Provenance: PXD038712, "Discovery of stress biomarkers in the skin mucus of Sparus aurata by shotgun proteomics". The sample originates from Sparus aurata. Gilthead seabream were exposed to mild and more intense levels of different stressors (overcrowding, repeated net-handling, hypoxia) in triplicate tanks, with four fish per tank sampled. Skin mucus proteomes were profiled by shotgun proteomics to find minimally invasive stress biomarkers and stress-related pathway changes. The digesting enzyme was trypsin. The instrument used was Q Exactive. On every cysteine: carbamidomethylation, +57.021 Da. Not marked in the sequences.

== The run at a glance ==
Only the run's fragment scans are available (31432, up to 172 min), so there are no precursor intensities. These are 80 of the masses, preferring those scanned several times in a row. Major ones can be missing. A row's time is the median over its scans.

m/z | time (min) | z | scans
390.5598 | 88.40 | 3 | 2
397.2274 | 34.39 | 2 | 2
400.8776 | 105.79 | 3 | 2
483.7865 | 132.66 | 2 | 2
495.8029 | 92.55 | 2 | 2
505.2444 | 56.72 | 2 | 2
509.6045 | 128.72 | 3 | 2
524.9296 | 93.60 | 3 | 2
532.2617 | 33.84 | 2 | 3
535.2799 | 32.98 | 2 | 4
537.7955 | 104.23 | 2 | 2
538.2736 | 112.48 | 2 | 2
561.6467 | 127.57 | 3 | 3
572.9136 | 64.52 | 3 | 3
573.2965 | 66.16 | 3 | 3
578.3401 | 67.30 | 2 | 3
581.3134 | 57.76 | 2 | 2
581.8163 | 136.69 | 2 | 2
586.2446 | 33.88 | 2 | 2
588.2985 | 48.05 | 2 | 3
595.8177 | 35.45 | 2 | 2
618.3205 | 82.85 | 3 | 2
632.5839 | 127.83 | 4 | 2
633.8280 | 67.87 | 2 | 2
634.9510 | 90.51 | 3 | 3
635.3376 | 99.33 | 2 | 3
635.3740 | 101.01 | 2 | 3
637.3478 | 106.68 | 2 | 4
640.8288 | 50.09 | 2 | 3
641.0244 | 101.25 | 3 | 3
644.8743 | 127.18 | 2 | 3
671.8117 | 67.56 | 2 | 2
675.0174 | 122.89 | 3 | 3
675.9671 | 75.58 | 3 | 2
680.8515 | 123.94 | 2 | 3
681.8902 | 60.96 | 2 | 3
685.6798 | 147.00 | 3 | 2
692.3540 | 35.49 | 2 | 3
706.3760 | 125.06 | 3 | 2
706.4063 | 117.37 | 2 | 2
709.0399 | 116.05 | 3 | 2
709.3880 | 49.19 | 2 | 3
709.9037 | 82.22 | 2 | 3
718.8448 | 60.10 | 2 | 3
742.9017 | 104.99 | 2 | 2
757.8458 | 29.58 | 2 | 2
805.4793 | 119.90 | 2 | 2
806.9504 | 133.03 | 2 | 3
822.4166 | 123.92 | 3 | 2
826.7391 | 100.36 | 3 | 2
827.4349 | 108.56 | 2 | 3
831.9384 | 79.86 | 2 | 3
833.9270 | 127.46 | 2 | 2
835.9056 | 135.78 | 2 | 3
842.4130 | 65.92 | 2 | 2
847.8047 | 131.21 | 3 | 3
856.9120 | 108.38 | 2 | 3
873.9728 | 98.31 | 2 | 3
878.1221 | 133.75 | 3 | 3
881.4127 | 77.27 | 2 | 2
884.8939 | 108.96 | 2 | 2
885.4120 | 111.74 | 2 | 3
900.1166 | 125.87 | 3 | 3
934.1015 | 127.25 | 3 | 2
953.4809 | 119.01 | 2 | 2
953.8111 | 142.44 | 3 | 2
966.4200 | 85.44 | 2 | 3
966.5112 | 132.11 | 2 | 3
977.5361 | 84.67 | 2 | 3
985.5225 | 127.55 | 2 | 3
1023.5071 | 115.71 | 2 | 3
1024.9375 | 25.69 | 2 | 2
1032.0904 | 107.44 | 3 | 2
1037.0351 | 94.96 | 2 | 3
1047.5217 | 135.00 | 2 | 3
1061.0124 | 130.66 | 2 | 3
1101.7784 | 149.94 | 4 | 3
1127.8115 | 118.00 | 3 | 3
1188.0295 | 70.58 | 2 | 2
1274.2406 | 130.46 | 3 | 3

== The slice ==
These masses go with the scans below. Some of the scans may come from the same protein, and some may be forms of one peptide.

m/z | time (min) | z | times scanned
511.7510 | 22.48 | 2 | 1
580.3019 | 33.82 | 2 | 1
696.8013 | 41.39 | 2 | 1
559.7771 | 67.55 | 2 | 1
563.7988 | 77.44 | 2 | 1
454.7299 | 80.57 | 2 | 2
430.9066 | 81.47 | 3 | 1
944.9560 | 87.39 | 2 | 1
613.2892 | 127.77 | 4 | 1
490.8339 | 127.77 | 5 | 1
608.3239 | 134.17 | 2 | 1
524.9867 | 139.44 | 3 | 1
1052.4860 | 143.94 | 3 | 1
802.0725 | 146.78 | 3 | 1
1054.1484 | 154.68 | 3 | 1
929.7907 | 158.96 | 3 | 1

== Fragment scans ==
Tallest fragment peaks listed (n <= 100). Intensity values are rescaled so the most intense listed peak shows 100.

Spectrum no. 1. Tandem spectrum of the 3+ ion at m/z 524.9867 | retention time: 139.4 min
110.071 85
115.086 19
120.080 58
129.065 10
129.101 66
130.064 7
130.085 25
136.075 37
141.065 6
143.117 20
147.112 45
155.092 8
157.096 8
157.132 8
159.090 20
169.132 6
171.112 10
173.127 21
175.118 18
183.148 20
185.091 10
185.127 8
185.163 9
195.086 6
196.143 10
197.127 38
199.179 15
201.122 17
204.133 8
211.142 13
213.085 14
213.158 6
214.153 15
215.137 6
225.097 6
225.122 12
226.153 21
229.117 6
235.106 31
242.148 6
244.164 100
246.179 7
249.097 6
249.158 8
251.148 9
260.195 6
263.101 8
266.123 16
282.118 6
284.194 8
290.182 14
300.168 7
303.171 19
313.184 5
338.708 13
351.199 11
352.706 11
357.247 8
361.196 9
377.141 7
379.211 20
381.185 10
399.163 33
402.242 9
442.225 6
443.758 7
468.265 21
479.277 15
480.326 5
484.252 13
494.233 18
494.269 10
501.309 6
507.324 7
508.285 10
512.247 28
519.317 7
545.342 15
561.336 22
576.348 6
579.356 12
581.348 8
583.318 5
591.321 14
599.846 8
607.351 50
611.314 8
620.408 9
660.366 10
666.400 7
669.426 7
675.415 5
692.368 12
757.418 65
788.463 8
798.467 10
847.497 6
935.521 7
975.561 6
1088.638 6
Putative peptide: QLGLLLHEAIQIPK (near certain, 99%)
Peaks accounted for: 147.11 y1, 244.16 y2, 357.25 y3, 669.43 y6, 798.47 y7, 935.52 y8, 468.27 y8++, 581.35 y10++, 666.40 y12++, 242.15 b2, 975.56 b9, 1088.64 b10, 129.10 y1-H2O, 130.09 y1-NH3, 226.15 y2-H2O, 225.12 b2-NH3, 507.32 b5-H2O, 620.41 b6-H2O, 443.76 b8-H2O++, 479.28 b9-H2O++, 599.85 b11-H2O++, 214.15 a2, 284.19 int. LGL, 313.18 int. AIQ, 442.23 int. EAIQ, 110.07 H immonium

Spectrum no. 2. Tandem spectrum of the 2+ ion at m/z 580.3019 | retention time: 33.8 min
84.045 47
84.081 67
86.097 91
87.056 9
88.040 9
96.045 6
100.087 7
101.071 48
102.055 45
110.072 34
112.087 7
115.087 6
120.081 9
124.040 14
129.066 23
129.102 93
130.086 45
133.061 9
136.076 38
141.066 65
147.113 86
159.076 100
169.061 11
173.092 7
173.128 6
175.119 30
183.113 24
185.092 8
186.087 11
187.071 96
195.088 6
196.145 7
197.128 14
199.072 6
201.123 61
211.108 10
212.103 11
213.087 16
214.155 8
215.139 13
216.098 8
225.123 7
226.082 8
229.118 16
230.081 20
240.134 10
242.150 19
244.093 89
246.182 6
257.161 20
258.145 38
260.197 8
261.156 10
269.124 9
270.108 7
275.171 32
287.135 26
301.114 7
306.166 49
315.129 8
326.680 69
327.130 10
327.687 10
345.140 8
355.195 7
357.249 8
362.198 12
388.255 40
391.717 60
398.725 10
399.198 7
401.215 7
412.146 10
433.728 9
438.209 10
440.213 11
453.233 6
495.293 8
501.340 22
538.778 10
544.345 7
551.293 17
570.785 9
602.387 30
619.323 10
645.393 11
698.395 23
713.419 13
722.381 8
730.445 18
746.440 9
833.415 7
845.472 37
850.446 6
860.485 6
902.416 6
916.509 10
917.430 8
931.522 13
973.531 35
Putative peptide: GEGADQTLLQK (near certain, 99%)
Peaks accounted for: 147.11 y1, 275.17 y2, 388.26 y3, 501.34 y4, 602.39 y5, 730.45 y6, 845.47 y7, 916.51 y8, 973.53 y9, 187.07 b2, 244.09 b3, 315.13 b4, 129.10 y1-H2O, 130.09 y1-NH3, 257.16 y2-H2O, 258.15 y2-NH3, 713.42 y6-NH3, 169.06 b2-H2O, 226.08 b3-H2O, 412.15 b5-H2O, 159.08 a2, 216.10 a3, 287.14 a4, 327.13 int. DQT-H2O, 345.14 int. DQT, 84.05 E-H2O immonium, 84.08 K-NH3 immonium, 86.10 L/I immonium, 88.04 D immonium, 101.07 Q immonium, 102.06 E immonium
Probably co-isolated: EVANTTANLVK [z=2] - 229.12 b2, 246.18 y2, 544.35 y5, 645.39 y6, 746.44 y7, 860.49 y8, 931.52 y9

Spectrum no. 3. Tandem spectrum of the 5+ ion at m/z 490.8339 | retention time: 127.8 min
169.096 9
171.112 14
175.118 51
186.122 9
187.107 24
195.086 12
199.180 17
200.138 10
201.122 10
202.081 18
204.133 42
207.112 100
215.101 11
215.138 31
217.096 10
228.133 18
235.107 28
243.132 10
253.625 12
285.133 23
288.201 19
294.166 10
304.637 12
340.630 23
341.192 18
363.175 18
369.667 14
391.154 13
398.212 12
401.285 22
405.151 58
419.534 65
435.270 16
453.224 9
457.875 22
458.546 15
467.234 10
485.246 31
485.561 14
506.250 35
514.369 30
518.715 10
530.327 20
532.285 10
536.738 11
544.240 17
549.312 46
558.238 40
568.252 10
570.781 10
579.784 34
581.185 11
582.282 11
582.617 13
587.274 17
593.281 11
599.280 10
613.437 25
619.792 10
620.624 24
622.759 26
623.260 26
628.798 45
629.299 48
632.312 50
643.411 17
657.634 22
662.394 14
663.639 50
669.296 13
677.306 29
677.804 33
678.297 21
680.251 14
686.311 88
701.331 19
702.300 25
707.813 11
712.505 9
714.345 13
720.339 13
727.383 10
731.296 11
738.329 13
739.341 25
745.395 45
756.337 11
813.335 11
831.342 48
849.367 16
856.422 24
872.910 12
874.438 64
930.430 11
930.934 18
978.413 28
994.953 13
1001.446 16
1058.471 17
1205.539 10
Putative peptide: FSGGLEDVSREDFHELFSGHGK (near certain, 99%)
Peaks accounted for: 204.13 y2, 341.19 y3, 398.21 y4, 485.25 y5, 632.31 y6, 745.40 y7, 874.44 y8, 506.25 y9++, 579.78 y10++, 582.28 y15+++, 930.43 y16++, 620.62 y16+++, 994.95 y17++, 663.64 y17+++, 701.33 y18+++, 720.34 y19+++, 739.34 y20+++, 235.11 b2, 186.12 y2-H2O, 187.11 y2-NH3, 467.23 y5-H2O, 727.38 y7-H2O, 856.42 y8-H2O, 570.78 y10-H2O++, 217.10 b2-H2O, 207.11 a2, 202.08 int. SGG, 228.13 int. GGL, 582.62 y15+++ 13C, 930.93 y16++ 13C

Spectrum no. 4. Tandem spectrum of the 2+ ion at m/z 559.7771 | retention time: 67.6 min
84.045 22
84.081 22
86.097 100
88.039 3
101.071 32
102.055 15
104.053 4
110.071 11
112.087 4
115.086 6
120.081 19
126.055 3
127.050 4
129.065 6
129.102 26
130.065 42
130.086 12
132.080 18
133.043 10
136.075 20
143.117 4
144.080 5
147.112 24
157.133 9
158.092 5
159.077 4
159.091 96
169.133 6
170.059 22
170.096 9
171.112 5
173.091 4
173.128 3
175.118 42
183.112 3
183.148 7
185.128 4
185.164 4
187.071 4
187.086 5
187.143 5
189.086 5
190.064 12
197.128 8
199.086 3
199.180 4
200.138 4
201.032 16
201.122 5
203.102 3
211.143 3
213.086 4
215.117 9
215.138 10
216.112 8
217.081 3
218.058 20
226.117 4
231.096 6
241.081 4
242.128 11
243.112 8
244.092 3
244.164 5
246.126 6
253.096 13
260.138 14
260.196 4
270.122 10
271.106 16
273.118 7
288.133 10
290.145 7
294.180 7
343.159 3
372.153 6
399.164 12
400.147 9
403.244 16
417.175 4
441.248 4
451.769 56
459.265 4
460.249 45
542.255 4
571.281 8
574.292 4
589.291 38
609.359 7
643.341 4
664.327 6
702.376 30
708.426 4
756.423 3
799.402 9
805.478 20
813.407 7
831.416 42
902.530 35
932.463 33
Putative peptide: WTEIEGIDR (near certain, 99%)
Peaks accounted for: 175.12 y1, 290.15 y2, 460.25 y4, 589.29 y5, 702.38 y6, 831.42 y7, 932.46 y8, 288.13 b2, 417.18 b3, 158.09 y1-NH3, 273.12 y2-NH3, 571.28 y5-H2O, 813.41 y7-H2O, 270.12 b2-H2O, 399.16 b3-H2O, 260.14 a2, 84.05 E-H2O immonium, 86.10 L/I immonium, 88.04 D immonium, 102.06 E immonium, 112.09 R-NH3 immonium, 159.09 W immonium

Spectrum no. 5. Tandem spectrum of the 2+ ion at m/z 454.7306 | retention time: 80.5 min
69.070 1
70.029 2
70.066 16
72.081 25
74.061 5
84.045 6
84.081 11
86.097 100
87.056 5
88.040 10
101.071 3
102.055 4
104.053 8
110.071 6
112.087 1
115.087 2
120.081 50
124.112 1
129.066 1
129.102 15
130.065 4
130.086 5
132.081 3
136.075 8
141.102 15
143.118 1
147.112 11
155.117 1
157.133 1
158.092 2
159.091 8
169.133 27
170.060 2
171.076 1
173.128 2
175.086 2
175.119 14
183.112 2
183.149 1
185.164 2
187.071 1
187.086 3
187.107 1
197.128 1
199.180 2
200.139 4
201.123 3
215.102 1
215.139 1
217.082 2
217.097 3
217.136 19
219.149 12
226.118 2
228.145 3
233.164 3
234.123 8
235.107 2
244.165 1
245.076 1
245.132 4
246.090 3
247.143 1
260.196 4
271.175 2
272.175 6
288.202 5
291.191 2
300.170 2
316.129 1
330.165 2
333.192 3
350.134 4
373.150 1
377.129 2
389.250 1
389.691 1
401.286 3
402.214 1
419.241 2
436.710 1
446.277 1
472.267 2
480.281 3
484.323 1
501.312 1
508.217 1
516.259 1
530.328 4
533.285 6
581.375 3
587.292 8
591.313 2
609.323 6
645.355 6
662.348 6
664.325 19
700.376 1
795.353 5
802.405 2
Putative peptide: LMMNMLR (near certain, 99%)
Peaks accounted for: 175.12 y1, 288.20 y2, 419.24 y3, 533.29 y4, 664.33 y5, 245.13 b2, 158.09 y1-NH3, 271.18 y2-NH3, 402.21 y3-NH3, 516.26 y4-NH3, 217.14 a2, 377.13 int. MMN, 86.10 L/I immonium, 87.06 N immonium, 104.05 M immonium, 112.09 R-NH3 immonium
Probably co-isolated: RAPFDLFENKK [z=3] - 147.11 y1, 228.15 b2, 389.25 y3, 472.27 b4, 587.29 b5, 700.38 b6

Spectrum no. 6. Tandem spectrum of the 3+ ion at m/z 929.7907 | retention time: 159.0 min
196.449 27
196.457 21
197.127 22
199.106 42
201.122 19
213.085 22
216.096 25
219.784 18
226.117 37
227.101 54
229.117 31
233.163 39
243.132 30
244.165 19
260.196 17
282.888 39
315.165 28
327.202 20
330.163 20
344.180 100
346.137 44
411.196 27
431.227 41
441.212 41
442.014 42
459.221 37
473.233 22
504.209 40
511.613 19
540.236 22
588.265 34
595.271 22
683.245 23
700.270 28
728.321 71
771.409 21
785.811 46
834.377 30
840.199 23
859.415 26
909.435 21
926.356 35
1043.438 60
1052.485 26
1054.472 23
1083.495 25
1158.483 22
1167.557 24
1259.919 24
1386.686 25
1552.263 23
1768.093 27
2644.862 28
Putative peptide: [Gln->pyro-Glu]-QFSLETGILADNIVFLPQNAECPEV (very likely, 90%)
Peaks accounted for: 344.18 y3, 504.21 y4, 1043.44 y9, 346.14 b3, 459.22 b4, 588.27 b5, 859.42 b8, 229.12 y2-H2O, 441.21 b4-H2O, 728.32 b7-H2O, 431.23 a4, 327.20 int. NIV, 330.16 int. SLE, 411.20 int. PQNA, 540.24 int. PQNAE, 700.27 int. PQNAEC

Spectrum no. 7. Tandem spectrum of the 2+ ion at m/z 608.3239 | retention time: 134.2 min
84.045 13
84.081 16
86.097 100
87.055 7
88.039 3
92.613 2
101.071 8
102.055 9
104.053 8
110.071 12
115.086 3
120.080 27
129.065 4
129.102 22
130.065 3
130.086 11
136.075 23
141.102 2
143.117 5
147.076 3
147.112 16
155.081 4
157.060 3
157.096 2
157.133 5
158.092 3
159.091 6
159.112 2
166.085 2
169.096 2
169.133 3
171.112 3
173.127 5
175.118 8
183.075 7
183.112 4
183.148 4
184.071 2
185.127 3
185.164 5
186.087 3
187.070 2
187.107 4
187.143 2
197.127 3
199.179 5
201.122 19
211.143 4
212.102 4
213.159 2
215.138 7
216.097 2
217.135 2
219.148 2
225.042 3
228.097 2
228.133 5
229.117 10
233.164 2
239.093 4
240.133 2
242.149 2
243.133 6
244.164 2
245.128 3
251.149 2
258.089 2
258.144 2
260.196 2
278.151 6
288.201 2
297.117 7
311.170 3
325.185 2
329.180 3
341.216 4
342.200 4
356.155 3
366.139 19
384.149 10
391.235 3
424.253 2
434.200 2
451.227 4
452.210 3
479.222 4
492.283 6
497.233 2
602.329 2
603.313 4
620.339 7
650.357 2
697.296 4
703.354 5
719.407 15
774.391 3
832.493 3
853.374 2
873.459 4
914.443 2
Putative peptide: [Gln->pyro-Glu]-QANSLVQTLMK (near certain, 99%)
Peaks accounted for: 147.11 y1, 278.15 y2, 391.24 y3, 492.28 y4, 620.34 y5, 719.41 y6, 832.49 y7, 183.08 b2, 297.12 b3, 384.15 b4, 497.23 b5, 129.10 y1-H2O, 130.09 y1-NH3, 602.33 y5-H2O, 603.31 y5-NH3, 366.14 b4-H2O, 479.22 b5-H2O, 84.05 a1, 155.08 a2, 356.16 a4, 311.17 int. VQT-H2O, 329.18 int. VQT, 341.22 int. LVQ, 84.08 K-NH3 immonium, 86.10 L/I immonium, 87.06 N immonium, 101.07 Q immonium, 104.05 M immonium

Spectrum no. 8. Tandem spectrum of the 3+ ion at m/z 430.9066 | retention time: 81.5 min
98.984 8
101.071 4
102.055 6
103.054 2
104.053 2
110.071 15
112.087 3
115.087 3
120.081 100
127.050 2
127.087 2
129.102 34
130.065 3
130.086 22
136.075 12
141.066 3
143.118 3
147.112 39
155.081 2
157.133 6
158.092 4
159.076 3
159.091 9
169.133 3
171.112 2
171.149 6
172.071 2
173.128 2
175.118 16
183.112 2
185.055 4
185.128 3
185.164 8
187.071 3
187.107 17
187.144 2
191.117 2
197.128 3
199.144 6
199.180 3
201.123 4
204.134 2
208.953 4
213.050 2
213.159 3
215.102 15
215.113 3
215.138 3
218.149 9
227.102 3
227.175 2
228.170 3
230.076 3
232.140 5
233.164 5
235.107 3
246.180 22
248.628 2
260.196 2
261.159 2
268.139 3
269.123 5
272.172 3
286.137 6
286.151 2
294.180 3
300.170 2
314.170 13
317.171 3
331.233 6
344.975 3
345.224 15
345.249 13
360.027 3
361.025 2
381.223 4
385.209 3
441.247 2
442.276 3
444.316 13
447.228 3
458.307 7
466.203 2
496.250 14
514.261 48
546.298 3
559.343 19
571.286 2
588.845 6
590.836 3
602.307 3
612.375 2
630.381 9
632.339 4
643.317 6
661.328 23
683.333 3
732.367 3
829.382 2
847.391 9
Putative peptide: ERIDFADVVVK (near certain, 99%)
Peaks accounted for: 147.11 y1, 246.18 y2, 345.25 y3, 173.13 y3++, 444.32 y4, 559.34 y5, 630.38 y6, 286.15 b2, 514.26 b4, 661.33 b5, 732.37 b6, 847.39 b7, 129.10 y1-H2O, 130.09 y1-NH3, 228.17 y2-H2O, 612.38 y6-H2O, 268.14 b2-H2O, 269.12 b2-NH3, 381.22 b3-H2O, 191.12 b3-H2O++, 496.25 b4-H2O, 248.63 b4-H2O++, 643.32 b5-H2O, 829.38 b7-H2O, 102.06 a1, 159.08 int. AD-CO, 171.15 int. VV-CO, 187.07 int. AD, 187.11 int. DV-CO, 199.14 int. VV, 215.10 int. DV, 286.14 int. ADV, 314.17 int. DVV, 385.21 int. ADVV, 112.09 R-NH3 immonium, 120.08 F immonium

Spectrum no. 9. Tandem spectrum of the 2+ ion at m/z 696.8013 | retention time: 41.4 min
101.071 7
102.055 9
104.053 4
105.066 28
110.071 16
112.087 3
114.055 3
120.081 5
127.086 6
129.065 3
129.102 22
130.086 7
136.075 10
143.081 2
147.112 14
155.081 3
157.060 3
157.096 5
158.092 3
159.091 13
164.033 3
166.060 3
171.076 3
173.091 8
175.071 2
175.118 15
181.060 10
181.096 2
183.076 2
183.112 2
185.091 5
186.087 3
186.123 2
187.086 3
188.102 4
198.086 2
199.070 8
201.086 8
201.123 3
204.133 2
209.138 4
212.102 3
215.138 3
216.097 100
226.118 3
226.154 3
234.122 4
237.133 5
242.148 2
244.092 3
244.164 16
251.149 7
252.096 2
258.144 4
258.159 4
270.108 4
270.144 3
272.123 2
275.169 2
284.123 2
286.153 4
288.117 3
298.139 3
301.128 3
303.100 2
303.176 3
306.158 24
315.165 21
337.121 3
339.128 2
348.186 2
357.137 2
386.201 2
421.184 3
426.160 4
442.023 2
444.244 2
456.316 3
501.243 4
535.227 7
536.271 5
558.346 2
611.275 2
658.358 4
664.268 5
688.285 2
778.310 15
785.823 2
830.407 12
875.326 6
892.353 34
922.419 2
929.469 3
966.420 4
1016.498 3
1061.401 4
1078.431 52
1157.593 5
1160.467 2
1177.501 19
Putative peptide: SQVWNNENDMR (near certain, 99%)
Peaks accounted for: 175.12 y1, 306.16 y2, 421.18 y3, 535.23 y4, 664.27 y5, 778.31 y6, 892.35 y7, 1078.43 y8, 1177.50 y9, 216.10 b2, 315.17 b3, 501.24 b4, 158.09 y1-NH3, 875.33 y7-NH3, 1061.40 y8-NH3, 1160.47 y9-NH3, 198.09 b2-H2O, 199.07 b2-NH3, 298.14 b3-NH3, 188.10 a2, 688.29 precursor-NH3++, 244.09 int. NE, 258.16 int. VW-CO, 286.15 int. VW, 301.13 int. WN, 101.07 Q immonium, 102.06 E immonium, 104.05 M immonium, 112.09 R-NH3 immonium, 159.09 W immonium

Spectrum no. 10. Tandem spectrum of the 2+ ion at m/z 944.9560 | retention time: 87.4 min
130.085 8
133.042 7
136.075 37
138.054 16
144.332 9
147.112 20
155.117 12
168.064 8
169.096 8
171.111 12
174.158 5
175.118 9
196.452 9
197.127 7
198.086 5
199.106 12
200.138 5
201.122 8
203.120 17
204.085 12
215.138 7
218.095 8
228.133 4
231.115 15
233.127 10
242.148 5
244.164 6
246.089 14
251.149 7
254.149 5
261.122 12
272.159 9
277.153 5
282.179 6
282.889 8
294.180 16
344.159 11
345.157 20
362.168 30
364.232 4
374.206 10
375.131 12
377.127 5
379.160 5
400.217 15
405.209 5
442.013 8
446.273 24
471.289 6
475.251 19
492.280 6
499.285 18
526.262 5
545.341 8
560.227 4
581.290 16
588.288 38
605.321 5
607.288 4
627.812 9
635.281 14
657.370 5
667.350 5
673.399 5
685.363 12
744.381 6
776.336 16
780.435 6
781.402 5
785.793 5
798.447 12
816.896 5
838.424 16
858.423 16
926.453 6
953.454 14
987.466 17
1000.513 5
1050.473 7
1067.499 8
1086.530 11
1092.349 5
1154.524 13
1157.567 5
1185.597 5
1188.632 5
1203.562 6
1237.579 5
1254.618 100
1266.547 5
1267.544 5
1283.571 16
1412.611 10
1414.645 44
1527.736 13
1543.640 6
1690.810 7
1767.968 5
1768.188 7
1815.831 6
Putative peptide: TPYLCPAVENGVPVCGR (near certain, 99%)
Peaks accounted for: 175.12 y1, 588.29 y5, 744.38 y7, 858.42 y8, 987.47 y9, 1086.53 y10, 1157.57 y11, 1254.62 y12, 627.81 y12++, 1414.65 y13, 1527.74 y14, 199.11 b2, 362.17 b3, 475.25 b4, 635.28 b5, 344.16 b3-H2O, 171.11 a2, 607.29 a5, 254.15 int. GVP, 374.21 int. PYL, 133.04 C(cam) immonium, 136.08 Y immonium

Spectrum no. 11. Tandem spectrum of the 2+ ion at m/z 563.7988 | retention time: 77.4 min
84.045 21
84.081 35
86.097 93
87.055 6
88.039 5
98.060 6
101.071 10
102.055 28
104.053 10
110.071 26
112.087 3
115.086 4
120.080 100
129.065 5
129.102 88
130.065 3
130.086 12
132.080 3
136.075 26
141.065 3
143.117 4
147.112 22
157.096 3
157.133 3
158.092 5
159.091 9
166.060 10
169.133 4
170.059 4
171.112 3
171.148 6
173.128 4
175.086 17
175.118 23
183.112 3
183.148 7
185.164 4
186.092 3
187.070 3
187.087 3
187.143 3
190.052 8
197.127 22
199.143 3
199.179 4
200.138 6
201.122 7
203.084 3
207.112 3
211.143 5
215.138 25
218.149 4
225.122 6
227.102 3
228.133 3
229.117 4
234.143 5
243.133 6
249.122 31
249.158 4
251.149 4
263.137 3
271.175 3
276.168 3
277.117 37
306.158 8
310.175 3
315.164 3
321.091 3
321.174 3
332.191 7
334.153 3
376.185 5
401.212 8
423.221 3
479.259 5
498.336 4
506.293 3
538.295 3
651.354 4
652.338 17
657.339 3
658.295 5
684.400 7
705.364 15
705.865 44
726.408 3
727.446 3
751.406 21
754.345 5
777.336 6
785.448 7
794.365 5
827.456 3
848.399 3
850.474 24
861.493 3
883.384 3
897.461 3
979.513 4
Putative peptide: FEVVNSYIR (near certain, 99%)
Peaks accounted for: 175.12 y1, 538.30 y4, 652.34 y5, 751.41 y6, 850.47 y7, 979.51 y8, 277.12 b2, 376.19 b3, 158.09 y1-NH3, 271.18 y2-NH3, 249.12 a2, 84.05 E-H2O immonium, 86.10 L/I immonium, 87.06 N immonium, 102.06 E immonium, 112.09 R-NH3 immonium, 120.08 F immonium, 136.08 Y immonium

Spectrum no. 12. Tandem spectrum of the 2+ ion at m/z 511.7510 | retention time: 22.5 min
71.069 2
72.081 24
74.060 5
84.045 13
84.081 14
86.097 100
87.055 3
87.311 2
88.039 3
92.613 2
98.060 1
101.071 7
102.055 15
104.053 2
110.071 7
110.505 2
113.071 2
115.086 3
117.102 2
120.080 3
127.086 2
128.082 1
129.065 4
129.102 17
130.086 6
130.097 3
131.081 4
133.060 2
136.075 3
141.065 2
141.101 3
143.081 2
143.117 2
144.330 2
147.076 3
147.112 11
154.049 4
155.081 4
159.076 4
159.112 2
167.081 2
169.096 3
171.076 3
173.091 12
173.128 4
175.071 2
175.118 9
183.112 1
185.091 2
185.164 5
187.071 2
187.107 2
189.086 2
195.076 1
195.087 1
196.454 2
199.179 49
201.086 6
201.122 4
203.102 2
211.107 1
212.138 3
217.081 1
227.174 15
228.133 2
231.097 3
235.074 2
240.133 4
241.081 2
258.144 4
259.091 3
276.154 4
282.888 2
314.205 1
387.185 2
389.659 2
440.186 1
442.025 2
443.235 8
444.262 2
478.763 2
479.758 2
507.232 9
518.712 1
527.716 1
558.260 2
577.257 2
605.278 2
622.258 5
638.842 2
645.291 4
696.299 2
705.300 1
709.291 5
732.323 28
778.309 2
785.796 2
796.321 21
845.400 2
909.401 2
Putative peptide: LLSSDGQM[Oxidation]R (near certain, 99%)
Peaks accounted for: 175.12 y1, 507.23 y4, 622.26 y5, 709.29 y6, 796.32 y7, 909.40 y8, 227.17 b2, 314.21 b3, 443.24 y4-CH4SO, 558.26 y5-CH4SO, 645.29 y6-CH4SO, 732.32 y7-CH4SO, 778.31 y7-H2O, 389.66 y7-H2O++, 845.40 y8-CH4SO, 199.18 a2, 84.05 Q-NH3 immonium, 86.10 L/I immonium, 88.04 D immonium, 101.07 Q immonium, 104.05 M immonium

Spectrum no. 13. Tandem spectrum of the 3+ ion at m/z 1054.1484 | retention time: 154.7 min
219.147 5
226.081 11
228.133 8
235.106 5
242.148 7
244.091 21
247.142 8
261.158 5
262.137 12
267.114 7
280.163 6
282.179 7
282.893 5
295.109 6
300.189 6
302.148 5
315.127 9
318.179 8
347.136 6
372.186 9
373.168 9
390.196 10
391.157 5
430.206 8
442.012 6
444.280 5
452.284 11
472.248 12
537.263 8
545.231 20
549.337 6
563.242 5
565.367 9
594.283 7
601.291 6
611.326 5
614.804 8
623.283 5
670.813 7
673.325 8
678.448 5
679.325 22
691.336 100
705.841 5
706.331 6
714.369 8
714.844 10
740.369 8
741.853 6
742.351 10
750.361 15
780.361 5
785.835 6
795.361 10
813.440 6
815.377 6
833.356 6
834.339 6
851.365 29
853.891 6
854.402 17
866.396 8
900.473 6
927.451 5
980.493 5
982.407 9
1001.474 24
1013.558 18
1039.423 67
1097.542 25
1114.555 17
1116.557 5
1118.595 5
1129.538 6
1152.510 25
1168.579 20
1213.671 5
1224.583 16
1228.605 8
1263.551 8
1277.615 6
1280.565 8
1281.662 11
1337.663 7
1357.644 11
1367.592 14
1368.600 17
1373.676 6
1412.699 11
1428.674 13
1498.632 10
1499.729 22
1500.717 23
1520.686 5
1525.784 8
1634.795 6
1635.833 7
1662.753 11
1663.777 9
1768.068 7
Putative peptide: no peptide assigned

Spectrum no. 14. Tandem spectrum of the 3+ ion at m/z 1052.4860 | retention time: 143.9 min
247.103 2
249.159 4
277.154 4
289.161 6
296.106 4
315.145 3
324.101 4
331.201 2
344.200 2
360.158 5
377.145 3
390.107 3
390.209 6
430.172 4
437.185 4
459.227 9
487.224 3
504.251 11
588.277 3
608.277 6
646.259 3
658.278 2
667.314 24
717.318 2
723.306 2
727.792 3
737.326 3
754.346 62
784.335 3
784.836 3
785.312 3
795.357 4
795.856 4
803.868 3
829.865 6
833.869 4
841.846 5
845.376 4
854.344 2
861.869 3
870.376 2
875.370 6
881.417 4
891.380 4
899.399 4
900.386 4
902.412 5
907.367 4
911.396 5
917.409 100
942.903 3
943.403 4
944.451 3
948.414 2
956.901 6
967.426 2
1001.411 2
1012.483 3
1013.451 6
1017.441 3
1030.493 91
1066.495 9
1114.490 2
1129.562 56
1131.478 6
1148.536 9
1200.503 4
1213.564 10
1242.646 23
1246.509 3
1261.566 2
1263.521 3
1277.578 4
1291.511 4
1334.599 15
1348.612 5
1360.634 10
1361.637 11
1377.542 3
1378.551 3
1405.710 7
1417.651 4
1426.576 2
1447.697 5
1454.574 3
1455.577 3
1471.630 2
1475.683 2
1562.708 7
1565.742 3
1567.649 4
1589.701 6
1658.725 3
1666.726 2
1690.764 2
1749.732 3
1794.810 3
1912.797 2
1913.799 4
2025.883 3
Putative peptide: unidentified

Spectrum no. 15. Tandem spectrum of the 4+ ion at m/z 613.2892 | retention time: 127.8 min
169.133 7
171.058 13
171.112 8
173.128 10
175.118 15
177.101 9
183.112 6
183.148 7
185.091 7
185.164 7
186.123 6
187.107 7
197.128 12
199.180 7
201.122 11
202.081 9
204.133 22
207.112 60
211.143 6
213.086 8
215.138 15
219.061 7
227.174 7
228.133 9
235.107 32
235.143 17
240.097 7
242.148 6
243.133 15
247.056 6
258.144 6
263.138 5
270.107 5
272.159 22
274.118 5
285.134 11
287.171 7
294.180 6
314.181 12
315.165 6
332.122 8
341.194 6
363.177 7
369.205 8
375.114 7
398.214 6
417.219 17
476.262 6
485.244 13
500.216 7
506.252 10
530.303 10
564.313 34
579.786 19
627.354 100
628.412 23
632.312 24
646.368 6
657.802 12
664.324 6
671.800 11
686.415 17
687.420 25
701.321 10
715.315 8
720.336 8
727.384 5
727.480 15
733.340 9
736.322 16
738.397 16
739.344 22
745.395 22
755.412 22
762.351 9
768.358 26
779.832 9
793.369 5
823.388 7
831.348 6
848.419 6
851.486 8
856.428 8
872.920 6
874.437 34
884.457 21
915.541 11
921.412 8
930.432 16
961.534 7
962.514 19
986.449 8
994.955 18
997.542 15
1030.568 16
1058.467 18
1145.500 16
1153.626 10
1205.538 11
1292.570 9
The same neutral mass as scan 3, in a different charge state and at about the same time. Recurring here: that scan's y6, y7, y8, y9++, y10++, y16++, y17++ and y20+++.
Putative peptide: FSGGLEDVSREDFHELFSGHGK (near certain, 99%)
Peaks accounted for: 204.13 y2, 341.19 y3, 398.21 y4, 485.24 y5, 632.31 y6, 745.40 y7, 874.44 y8, 506.25 y9++, 579.79 y10++, 823.39 y14++, 872.92 y15++, 930.43 y16++, 994.96 y17++, 739.34 y20+++, 768.36 y21+++, 235.11 b2, 1292.57 b12, 186.12 y2-H2O, 187.11 y2-NH3, 727.38 y7-H2O, 856.43 y8-H2O, 986.45 y17-NH3++, 274.12 b3-H2O, 207.11 a2, 202.08 int. SGG, 228.13 int. GGL, 315.17 int. SGGL

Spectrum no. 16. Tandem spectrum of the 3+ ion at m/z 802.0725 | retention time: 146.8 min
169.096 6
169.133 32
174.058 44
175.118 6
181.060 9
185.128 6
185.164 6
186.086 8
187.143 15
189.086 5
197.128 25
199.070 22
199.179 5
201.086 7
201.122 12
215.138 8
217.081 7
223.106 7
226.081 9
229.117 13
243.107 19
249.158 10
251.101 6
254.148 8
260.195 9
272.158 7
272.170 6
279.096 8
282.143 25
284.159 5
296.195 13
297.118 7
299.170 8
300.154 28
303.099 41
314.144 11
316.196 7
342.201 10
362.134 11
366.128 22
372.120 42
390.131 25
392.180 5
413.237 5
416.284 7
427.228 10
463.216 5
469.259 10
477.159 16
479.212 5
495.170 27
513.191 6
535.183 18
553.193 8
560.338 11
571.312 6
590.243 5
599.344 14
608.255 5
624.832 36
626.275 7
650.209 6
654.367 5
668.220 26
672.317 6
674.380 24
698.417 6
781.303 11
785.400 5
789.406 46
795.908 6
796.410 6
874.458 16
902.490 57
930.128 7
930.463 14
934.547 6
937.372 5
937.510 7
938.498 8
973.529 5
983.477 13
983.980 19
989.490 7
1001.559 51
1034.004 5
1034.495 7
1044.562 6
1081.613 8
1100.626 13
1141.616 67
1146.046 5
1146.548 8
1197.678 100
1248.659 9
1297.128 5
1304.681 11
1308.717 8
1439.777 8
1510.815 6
Putative peptide: [Acetyl]-MESYDILANQPVVIDNGSGVIK (near certain, 99%)
Peaks accounted for: 260.20 y2, 416.28 y4, 560.34 y6, 674.38 y7, 789.41 y8, 902.49 y9, 1001.56 y10, 1100.63 y11, 1197.68 y12, 599.34 y12++, 1439.78 y14, 1510.82 y15, 174.06 b1, 303.10 b2, 390.13 b3, 553.19 b4, 668.22 b5, 781.30 b6, 272.16 y6-NH3++, 1308.72 y13-NH3, 654.37 y13-H2O++, 372.12 b3-H2O, 535.18 b4-H2O, 650.21 b5-H2O, 362.13 a3, 169.13 int. PV-CO, 185.13 int. LA, 186.09 int. AN, 189.09 int. ES-CO, 197.13 int. PV, 199.07 int. ES-H2O, 201.12 int. DI-CO, 217.08 int. ES, 223.11 int. SY-CO, 229.12 int. DI, 243.11 int. NQ, 251.10 int. SY, 279.10 int. YD, 296.20 int. PVV, 299.17 int. LAN, 314.14 int. ANQ, 342.20 int. DIL, 366.13 int. SYD, 392.18 int. YDI, 413.24 int. DILA, 427.23 int. LANQ, 479.21 int. SYDI, 495.17 int. ESYD

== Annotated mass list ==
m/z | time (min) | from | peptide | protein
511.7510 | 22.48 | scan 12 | LLSSDGQM[Oxidation]R | ENOSF1
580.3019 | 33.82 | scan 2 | GEGADQTLLQK | myo1eb
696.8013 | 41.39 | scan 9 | SQVWNNENDMR | ptgdsb.1
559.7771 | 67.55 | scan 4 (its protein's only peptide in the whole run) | WTEIEGIDR | Lipoxygenase domain-containing protein (A0A671X7N0) (rests on one peptide)
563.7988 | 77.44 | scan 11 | FEVVNSYIR | Protein FAM111A-like (A0A671UJ99)
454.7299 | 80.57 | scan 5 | LMMNMLR | cab39l1
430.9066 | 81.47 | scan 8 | ERIDFADVVVK | myo1eb
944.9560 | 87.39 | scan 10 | TPYLCPAVENGVPVCGR | trypsin (A0A671UGD5)
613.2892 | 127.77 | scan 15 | FSGGLEDVSREDFHELFSGHGK | SSB
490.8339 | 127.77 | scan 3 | FSGGLEDVSREDFHELFSGHGK | SSB
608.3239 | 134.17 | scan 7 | [Gln->pyro-Glu]-QANSLVQTLMK | myo1eb
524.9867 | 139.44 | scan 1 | QLGLLLHEAIQIPK | utrn
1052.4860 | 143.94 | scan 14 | no label | -
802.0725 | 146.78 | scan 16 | [Acetyl]-MESYDILANQPVVIDNGSGVIK | ACTR1A
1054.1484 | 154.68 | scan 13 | no label | -
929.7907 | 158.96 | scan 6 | [Gln->pyro-Glu]-QFSLETGILADNIVFLPQNAECPEV | ptgdsb.1

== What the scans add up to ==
- Scans 2, 7 and 8: 3 peptides of Osteoclast-stimulating factor 1 (myo1eb, A0A671UE07). These scans cover residues 472-482, 566-576 and 760-770 of its 1109 residues.
- Scans 6 and 9: 2 peptides of Prostaglandin D2 synthase b, tandem duplicate 1 (ptgdsb.1, A0A671WD66). These scans cover residues 141-151 and 196-220 of its 220 residues.